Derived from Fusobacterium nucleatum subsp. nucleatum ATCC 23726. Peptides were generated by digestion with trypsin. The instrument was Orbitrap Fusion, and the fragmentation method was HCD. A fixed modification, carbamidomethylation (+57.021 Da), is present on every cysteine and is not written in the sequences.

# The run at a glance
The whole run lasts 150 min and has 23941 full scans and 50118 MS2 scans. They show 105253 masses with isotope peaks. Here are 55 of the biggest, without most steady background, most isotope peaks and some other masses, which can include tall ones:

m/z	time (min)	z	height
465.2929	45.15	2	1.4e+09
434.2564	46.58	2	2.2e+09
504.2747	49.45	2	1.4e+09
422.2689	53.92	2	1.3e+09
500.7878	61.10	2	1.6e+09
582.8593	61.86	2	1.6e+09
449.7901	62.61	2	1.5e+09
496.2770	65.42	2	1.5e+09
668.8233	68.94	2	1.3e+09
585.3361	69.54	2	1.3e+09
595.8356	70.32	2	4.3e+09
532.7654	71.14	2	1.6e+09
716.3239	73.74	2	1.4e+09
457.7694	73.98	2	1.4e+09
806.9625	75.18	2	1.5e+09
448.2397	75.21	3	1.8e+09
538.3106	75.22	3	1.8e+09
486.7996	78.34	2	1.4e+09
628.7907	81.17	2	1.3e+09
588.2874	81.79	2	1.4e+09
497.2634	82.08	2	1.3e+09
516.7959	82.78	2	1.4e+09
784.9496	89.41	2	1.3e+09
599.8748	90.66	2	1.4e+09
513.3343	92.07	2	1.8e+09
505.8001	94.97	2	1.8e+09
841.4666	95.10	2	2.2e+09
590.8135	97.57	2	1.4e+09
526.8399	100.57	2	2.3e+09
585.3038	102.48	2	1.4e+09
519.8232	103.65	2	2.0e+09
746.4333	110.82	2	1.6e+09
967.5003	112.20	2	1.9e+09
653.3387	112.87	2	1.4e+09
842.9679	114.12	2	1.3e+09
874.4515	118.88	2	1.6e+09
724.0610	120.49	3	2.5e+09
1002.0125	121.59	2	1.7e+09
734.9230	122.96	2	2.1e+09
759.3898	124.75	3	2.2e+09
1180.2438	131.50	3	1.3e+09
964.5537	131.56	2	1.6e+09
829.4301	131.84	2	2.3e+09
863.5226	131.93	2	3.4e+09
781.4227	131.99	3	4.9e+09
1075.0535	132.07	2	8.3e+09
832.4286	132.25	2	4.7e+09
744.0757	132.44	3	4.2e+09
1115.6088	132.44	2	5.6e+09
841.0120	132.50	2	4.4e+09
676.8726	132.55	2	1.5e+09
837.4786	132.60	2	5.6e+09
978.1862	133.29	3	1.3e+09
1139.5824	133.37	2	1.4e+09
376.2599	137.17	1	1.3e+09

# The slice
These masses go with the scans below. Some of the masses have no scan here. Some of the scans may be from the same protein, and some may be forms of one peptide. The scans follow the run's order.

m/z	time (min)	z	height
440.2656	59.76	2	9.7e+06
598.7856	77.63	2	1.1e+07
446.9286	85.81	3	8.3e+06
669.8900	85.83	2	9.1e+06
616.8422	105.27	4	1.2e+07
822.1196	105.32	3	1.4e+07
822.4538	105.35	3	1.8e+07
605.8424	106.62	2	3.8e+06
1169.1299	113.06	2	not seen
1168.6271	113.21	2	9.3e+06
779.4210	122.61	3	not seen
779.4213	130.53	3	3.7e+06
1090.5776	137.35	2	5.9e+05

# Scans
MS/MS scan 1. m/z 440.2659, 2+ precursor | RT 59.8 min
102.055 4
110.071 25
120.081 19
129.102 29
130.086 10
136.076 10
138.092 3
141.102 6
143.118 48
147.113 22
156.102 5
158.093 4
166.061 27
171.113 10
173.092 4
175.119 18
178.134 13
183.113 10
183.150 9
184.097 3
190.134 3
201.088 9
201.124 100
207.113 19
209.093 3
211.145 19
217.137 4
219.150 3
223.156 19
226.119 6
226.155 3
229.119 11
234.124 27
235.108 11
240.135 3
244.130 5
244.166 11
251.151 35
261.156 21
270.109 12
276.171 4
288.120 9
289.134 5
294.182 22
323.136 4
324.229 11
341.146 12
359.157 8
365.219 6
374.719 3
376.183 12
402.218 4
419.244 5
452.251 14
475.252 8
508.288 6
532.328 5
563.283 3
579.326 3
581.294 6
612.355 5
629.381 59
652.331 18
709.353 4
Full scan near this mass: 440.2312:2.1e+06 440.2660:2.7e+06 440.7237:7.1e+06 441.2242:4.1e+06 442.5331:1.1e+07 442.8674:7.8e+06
Annotated peaks: 110.071 is immonium H, 158.093 is y1-NH3+, 175.119 is y1+, 223.156 is a2+, 251.151 is b2+, 289.134 is y2-NH3+, 324.229 is int. PLL, 402.218 is y3-NH3+, 419.244 is y3+, 532.328 is y4+, 612.355 is y5-NH3+, 629.381 is y5+
Best hit: LHPLLMR, good
Protein: ATPase AAA-type core domain-containing protein (HMPREF0397_1131, D5RD46)
Likely co-fragmented peptide: DLAESAFK (2+, m/z 440.72): 147.113 is y1+, 229.119 is b2+, 294.182 is y2+, 365.219 is y3+, 452.251 is y4+, 581.294 is y5+, 652.331 is y6+

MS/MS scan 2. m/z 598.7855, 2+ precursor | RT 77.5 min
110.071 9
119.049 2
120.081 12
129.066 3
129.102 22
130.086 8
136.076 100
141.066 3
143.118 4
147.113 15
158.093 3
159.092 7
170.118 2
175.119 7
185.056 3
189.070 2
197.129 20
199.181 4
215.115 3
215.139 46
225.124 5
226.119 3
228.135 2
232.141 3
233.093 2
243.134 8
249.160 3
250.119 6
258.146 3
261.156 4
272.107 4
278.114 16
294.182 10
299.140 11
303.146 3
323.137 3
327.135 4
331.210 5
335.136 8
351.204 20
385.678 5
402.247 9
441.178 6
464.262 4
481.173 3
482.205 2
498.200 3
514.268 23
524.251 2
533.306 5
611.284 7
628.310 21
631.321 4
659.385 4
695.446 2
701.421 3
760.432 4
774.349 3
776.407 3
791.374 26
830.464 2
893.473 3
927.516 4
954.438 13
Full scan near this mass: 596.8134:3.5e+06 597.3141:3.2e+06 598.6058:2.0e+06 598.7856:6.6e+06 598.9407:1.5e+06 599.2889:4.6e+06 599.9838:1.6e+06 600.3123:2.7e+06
Annotated peaks: 120.081 is immonium F, 129.102 is y1-H2O+, 130.086 is y1-NH3+, 136.076 is immonium Y, 147.113 is y1+, 215.139 is a2+, 225.124 is b2-H2O+, 243.134 is b2+, 250.119 is int. YN-CO, 278.114 is int. YN, 294.182 is y2+, 299.140 is int. YY-CO, 327.135 is int. YY, 335.136 is int. NYG, 351.204 is y3+, 441.178 is int. YYN, 482.205 is int. NYGF, 498.200 is int. YNYG, 514.268 is y4+, 611.284 is y5-NH3+, 628.310 is y5+, 774.349 is y6-NH3+, 791.374 is y6+, 954.438 is y7+
Best hit: ELYYNYGFK, firm
Protein: ATPase AAA-type core domain-containing protein (HMPREF0397_1131, D5RD46)

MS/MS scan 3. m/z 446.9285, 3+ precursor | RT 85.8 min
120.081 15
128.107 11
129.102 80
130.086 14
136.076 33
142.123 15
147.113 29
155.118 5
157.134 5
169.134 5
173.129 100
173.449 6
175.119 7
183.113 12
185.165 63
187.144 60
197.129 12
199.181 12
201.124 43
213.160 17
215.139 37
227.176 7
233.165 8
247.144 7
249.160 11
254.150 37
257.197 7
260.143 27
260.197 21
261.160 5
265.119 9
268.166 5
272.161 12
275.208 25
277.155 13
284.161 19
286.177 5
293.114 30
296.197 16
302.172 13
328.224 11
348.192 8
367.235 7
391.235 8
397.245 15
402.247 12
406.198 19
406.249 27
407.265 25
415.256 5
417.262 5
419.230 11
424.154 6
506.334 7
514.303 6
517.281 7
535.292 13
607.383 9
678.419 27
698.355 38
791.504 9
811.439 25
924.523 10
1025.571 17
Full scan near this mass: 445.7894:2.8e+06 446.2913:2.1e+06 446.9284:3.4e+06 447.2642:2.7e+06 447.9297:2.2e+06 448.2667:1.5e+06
Annotated peaks: 129.102 is y1-H2O+, 130.086 is y1-NH3+, 136.076 is immonium Y, 147.113 is y1+, 187.144 is a2+, 197.129 is b2-H2O+, 215.139 is b2+, 257.197 is y2-H2O+, 275.208 is y2+, 284.161 is int. TVT-H2O, 296.197 is b3-H2O+, 302.172 is int. TVT, 328.224 is int. TLI, 397.245 is b4-H2O+, 406.198 is int. IYE, 406.249 is y3+, 415.256 is b4+, 424.154 is int. YEM, 517.281 is y4-H2O+, 535.292 is y4+, 698.355 is y5+, 811.439 is y6+, 924.523 is y7+, 1025.571 is y8+
Best hit: ITVTLIYEMKK, firm
Protein: Acetyl-CoA C-acetyltransferase (atoB, D5RE94)

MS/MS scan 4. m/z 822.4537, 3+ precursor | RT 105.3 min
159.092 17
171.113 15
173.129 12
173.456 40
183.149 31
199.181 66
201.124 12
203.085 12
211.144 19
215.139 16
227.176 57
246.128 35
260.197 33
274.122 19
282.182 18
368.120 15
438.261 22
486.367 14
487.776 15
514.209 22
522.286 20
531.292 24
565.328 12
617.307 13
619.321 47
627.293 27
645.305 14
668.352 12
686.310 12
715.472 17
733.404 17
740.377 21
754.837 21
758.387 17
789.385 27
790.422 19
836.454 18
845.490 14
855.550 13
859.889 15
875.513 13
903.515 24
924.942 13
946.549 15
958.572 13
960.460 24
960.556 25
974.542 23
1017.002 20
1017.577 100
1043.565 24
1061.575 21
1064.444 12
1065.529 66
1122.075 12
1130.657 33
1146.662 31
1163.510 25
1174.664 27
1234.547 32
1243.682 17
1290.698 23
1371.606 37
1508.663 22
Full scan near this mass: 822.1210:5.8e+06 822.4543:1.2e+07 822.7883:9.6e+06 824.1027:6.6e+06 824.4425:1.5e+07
Annotated peaks: 260.197 is y2+, 486.367 is y4+, 487.776 is b9++, 522.286 is b10-H2O++, 531.292 is b10++, 715.472 is y7+, 733.404 is b6+, 790.422 is b7+, 875.513 is a8+, 903.515 is b8+, 946.549 is a9+, 960.556 is y10+, 974.542 is b9+, 1017.577 is y11+, 1043.565 is b10-H2O+, 1061.575 is b10+, 1130.657 is y12+, 1146.662 is a11+, 1174.664 is b11+, 1290.698 is y13+
Best hit: KRGVEYGLASLCIGGGMGTALILK picked at isotope +1, firm
Protein: Acetyl-CoA C-acetyltransferase (atoB, D5RE94)

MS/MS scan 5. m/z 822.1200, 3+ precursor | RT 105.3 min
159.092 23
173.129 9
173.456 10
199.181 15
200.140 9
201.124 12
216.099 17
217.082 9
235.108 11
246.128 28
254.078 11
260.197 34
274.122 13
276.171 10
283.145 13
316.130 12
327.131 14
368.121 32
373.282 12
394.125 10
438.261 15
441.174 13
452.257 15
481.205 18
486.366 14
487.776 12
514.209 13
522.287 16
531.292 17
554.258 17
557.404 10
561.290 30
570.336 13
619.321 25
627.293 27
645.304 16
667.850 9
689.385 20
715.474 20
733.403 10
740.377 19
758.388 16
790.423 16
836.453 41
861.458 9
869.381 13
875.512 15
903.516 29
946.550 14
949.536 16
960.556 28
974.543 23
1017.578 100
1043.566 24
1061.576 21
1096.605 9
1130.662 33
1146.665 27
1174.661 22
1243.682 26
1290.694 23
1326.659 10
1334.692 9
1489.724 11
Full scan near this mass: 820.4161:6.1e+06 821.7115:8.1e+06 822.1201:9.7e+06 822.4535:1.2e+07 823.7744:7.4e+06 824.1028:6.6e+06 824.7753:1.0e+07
Annotated peaks: 173.129 is int. SL-CO, 201.124 is int. SL, 246.128 is int. LC-CO, 260.197 is y2+, 274.122 is int. LC, 373.282 is y3+, 452.257 is b8++, 486.366 is y4+, 487.776 is b9++, 522.287 is b10-H2O++, 531.292 is b10++, 557.404 is y5+, 570.336 is b5+, 667.850 is b12++, 715.474 is y7+, 733.403 is b6+, 790.423 is b7+, 946.550 is a9+, 960.556 is y10+, 974.543 is b9+, 1017.578 is y11+, 1043.566 is b10-H2O+, 1061.576 is b10+, 1130.662 is y12+, 1146.665 is a11+, 1174.661 is b11+, 1290.694 is y13+, 1334.692 is b12+
Best hit: KRGVEYGLASLCIGGGMGTALILK, firm
Protein: Acetyl-CoA C-acetyltransferase (atoB, D5RE94)

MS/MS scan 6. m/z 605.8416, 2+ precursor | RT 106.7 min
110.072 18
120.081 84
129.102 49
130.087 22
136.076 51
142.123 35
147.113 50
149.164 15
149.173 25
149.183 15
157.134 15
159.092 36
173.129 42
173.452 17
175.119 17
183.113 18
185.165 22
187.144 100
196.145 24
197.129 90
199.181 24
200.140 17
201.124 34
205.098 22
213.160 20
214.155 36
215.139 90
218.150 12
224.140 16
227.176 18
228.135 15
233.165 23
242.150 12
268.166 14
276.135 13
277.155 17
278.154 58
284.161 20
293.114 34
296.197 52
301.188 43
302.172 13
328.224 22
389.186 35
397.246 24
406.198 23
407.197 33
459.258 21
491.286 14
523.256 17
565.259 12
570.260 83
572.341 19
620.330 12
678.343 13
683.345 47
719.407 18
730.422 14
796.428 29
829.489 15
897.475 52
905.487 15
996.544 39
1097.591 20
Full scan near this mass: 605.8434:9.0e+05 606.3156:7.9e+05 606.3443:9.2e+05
Compared with scan 3, this peptide measures about 128.10 Da lighter. The peaks in common include that scan's b2+ and y1+. Moved by the same mass: scan 3's y3+ to 278.154 (y2+ here), y4+ to 407.197 (y3+ here), y5+ to 570.260 (y4+ here), y6+ to 683.345 (y5+ here), y7+ to 796.428 (y6+ here).
Annotated peaks: 129.102 is y1-H2O+, 130.087 is y1-NH3+, 136.076 is immonium Y, 147.113 is y1+, 173.129 is int. TV-CO, 183.113 is int. TV-H2O, 187.144 is a2+, 197.129 is b2-H2O+, 199.181 is int. LI-CO, 201.124 is int. TV, 215.139 is b2+, 227.176 is int. LI, 277.155 is int. IY, 278.154 is y2+, 284.161 is int. TVT-H2O, 293.114 is int. YE, 296.197 is b3-H2O+, 302.172 is int. TVT, 328.224 is int. TLI, 389.186 is y3-H2O+, 397.246 is b4-H2O+, 406.198 is int. IYE, 407.197 is y3+, 491.286 is int. TLIY, 570.260 is y4+, 683.345 is y5+, 796.428 is y6+, 897.475 is y7+, 996.544 is y8+, 1097.591 is y9+
Best hit: ITVTLIYEMK, firm
Protein: Acetyl-CoA C-acetyltransferase (atoB, D5RE94)

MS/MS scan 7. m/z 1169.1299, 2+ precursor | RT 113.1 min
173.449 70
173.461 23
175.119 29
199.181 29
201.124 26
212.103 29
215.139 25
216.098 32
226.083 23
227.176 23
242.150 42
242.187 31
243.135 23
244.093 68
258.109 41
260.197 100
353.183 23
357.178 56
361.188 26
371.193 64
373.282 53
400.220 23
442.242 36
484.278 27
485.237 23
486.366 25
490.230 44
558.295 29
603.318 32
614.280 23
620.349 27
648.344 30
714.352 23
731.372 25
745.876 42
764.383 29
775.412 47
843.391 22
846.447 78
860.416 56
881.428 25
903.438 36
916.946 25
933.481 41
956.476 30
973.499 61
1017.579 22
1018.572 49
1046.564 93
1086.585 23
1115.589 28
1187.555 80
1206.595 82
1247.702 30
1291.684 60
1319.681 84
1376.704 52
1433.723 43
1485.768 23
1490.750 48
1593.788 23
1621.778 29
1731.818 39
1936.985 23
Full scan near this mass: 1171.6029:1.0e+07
Annotated peaks: 199.181 is int. LI-CO, 201.124 is int. SL, 227.176 is int. LI, 242.150 is int. GLA, 242.187 is y2-H2O+, 260.197 is y2+, 373.282 is y3+, 442.242 is b4+, 486.366 is y4+, 745.876 is b15++, 775.412 is b7+, 846.447 is b8+, 881.428 is b18-H2O++, 916.946 is b19-H2O++, 933.481 is b9+, 1017.579 is y11+, 1018.572 is a10+, 1046.564 is b10+, 1206.595 is b11+, 1291.684 is a12+, 1319.681 is b12+, 1376.704 is b13+, 1433.723 is b14+, 1490.750 is b15+, 1593.788 is a16+, 1621.778 is b16+
Best hit: RGVEYGLASLCIGGGMGTALILK picked at isotope +1, firm
Protein: Acetyl-CoA C-acetyltransferase (atoB, D5RE94)

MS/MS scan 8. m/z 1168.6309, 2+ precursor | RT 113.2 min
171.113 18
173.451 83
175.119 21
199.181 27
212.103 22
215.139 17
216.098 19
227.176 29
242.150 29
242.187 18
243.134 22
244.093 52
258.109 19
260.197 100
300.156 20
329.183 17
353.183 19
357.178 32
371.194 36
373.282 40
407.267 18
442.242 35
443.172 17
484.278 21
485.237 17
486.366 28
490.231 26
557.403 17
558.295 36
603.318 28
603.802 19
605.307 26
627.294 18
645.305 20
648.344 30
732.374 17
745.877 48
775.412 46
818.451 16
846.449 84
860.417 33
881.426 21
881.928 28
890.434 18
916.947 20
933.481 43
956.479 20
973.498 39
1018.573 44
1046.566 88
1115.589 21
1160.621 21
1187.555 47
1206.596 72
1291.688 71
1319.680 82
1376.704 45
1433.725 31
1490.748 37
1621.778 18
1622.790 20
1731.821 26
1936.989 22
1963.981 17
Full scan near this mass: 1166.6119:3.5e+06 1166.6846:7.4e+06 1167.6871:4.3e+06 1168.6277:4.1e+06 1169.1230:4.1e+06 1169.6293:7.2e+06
Compared with scan 5, this peptide measures about 128.09 Da lighter. Recurring here: scan 5's y2+, y3+, y4+ and y5+. Shifted by that mass: scan 5's b5+ to 442.242 (b4+ here), b6+ to 605.307 (b5+ here), b9+ to 846.449 (b8+ here), b10+ to 933.481 (b9+ here), b11+ to 1046.566 (b10+ here).
Annotated peaks: 171.113 is int. GL, 199.181 is int. LI-CO, 227.176 is int. LI, 242.150 is int. GLA, 242.187 is y2-H2O+, 260.197 is y2+, 329.183 is int. GLAS, 373.282 is y3+, 442.242 is b4+, 486.366 is y4+, 557.403 is y5+, 603.802 is b11++, 605.307 is b5+, 645.305 is b6-NH3+, 745.877 is b15++, 775.412 is b7+, 818.451 is a8+, 846.449 is b8+, 881.426 is b18-H2O++, 881.928 is b18-H2O++ 13C, 890.434 is b18++, 916.947 is b19-H2O++, 933.481 is b9+, 1018.573 is a10+, 1046.566 is b10+, 1206.596 is b11+, 1291.688 is a12+, 1319.680 is b12+, 1376.704 is b13+, 1433.725 is b14+, 1490.748 is b15+, 1621.778 is b16+, 1622.790 is b16+ 13C, 1963.981 is b20+
Best hit: RGVEYGLASLCIGGGMGTALILK, firm
Protein: Acetyl-CoA C-acetyltransferase (atoB, D5RE94)

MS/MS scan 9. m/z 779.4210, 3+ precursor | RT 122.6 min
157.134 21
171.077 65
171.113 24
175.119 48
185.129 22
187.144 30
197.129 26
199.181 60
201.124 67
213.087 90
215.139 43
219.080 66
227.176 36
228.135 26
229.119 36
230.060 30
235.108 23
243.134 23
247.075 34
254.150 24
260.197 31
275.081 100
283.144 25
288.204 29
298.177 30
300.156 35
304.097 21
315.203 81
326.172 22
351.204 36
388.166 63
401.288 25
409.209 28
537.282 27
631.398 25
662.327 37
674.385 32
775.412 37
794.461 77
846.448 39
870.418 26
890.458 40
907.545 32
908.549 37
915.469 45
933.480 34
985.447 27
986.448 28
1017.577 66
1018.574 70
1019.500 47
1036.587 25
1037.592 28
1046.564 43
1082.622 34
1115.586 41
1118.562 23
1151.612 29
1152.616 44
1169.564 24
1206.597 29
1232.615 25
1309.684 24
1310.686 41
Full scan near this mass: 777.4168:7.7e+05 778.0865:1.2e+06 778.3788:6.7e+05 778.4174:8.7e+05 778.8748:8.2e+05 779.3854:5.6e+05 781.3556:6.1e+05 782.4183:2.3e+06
Same neutral mass as scan 8, at another charge, but 9 min later. The peaks in common include that scan's b7+, b8+, b9+, b10+, b11+ and y2+.
Annotated peaks: 187.144 is y3++, 260.197 is y2+, 662.327 is b6+, 775.412 is b7+, 846.448 is b8+, 915.469 is b9-H2O+, 933.480 is b9+, 1017.577 is y11+, 1018.574 is a10+, 1046.564 is b10+, 1206.597 is b11+
Best hit: RGVEYGLASLCIGGGMGTALILK, good
Protein: Acetyl-CoA C-acetyltransferase (atoB, D5RE94)

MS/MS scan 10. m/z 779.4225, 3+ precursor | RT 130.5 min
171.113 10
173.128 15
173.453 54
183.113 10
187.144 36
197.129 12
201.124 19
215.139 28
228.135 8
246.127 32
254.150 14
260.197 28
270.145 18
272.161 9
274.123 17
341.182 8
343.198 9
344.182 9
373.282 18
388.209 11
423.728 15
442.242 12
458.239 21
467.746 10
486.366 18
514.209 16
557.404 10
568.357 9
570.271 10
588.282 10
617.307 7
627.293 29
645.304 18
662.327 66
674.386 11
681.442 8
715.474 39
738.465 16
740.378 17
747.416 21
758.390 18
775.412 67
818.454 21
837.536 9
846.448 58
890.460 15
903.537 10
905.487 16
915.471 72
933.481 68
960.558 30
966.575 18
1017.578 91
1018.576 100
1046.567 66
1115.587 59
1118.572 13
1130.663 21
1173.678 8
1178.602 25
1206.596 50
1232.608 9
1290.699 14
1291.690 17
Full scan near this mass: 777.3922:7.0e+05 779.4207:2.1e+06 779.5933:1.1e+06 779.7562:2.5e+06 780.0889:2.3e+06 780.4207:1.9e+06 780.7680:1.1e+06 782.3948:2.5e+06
The same neutral mass as scan 8, in a different charge state, but 17 min later. The peaks in common include scan 8's b8+, b9+, b10+, b11+, y2+, y3+, y4+ and y5+.
Annotated peaks: 171.113 is int. GL, 173.128 is int. SL-CO, 183.113 is int. SL-H2O, 187.144 is y3++, 201.124 is int. SL, 228.135 is int. IGG, 246.127 is int. LC-CO, 254.150 is int. LAS-H2O, 260.197 is y2+, 272.161 is int. LAS, 274.123 is int. LC, 343.198 is int. GTAL, 373.282 is y3+, 388.209 is b7++, 423.728 is b8++, 442.242 is b4+, 458.239 is b9-H2O++, 486.366 is y4+, 557.404 is y5+, 588.282 is b5-NH3+, 645.304 is b6-NH3+, 662.327 is b6+, 715.474 is y7+, 747.416 is a7+, 758.390 is b7-NH3+, 775.412 is b7+, 818.454 is a8+, 846.448 is b8+, 903.537 is y9+, 905.487 is a9+, 915.471 is b9-H2O+, 933.481 is b9+, 960.558 is y10+, 1017.578 is y11+, 1018.576 is a10+, 1046.567 is b10+, 1130.663 is y12+, 1178.602 is a11+, 1206.596 is b11+, 1290.699 is y13+
Best hit: RGVEYGLASLCIGGGMGTALILK, firm
Protein: Acetyl-CoA C-acetyltransferase (atoB, D5RE94)

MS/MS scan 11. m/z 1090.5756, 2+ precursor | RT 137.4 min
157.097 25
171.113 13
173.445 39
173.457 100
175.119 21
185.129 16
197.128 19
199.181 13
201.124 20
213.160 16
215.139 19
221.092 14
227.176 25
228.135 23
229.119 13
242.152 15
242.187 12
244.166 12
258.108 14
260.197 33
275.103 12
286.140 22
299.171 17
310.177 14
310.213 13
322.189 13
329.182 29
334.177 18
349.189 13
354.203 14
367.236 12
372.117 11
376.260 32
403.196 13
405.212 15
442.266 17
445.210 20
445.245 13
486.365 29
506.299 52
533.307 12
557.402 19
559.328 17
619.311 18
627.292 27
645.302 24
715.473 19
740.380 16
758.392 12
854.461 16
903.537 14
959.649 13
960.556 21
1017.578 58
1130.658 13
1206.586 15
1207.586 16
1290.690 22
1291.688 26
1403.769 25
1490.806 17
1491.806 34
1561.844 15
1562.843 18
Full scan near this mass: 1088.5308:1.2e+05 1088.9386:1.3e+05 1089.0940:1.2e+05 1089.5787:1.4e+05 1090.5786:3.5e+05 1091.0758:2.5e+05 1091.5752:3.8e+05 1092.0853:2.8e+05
Against scan 9, this peptide measures about 156.10 Da lighter. Recurring here: that scan's y2+ and y11+. Shifted by that mass: that scan's b7+ to 619.311 (b6+ here).
Annotated peaks: 157.097 is b2+, 228.135 is int. IGG, 242.152 is int. GLA, 242.187 is y2-H2O+, 260.197 is y2+, 286.140 is b3+, 329.182 is int. GLAS, 334.177 is int. YGL, 405.212 is int. YGLA, 486.365 is y4+, 557.402 is y5+, 619.311 is b6+, 715.473 is y7+, 903.537 is y9+, 960.556 is y10+, 1017.578 is y11+, 1130.658 is y12+, 1290.690 is y13+, 1291.688 is y13+ 13C, 1403.769 is y14+, 1490.806 is y15+, 1561.844 is y16+, 1562.843 is y16+ 13C
Best hit: GVEYGLASLCIGGGMGTALILK, firm
Protein: Acetyl-CoA C-acetyltransferase (atoB, D5RE94)

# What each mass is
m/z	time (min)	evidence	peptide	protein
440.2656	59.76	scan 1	LHPLLMR	ATPase AAA-type core domain-containing protein (D5RD46)
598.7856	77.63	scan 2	ELYYNYGFK	ATPase AAA-type core domain-containing protein (D5RD46)
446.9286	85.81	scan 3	ITVTLIYEMKK	atoB
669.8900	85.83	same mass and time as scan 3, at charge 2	ITVTLIYEMKK	atoB
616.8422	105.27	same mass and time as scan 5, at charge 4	KRGVEYGLASLCIGGGMGTALILK	atoB
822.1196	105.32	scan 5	KRGVEYGLASLCIGGGMGTALILK	atoB
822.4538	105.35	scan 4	KRGVEYGLASLCIGGGMGTALILK picked at isotope +1	atoB
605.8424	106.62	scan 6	ITVTLIYEMK	atoB
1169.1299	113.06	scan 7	RGVEYGLASLCIGGGMGTALILK picked at isotope +1	atoB
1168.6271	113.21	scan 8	RGVEYGLASLCIGGGMGTALILK	atoB
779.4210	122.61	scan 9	RGVEYGLASLCIGGGMGTALILK	atoB
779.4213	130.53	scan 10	RGVEYGLASLCIGGGMGTALILK	atoB
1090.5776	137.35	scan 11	GVEYGLASLCIGGGMGTALILK	atoB

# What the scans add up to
- Scans 1 and 2: 2 peptides of ATPase AAA-type core domain-containing protein (HMPREF0397_1131, D5RD46). These scans cover residues 115-123 and 322-328 of its 420 residues.
- Scans 3, 4, 5, 6, 7, 8, 9, 10 and 11: 5 peptides of Acetyl-CoA C-acetyltransferase (atoB, D5RE94). These scans cover residues 366-399 of its 402 residues.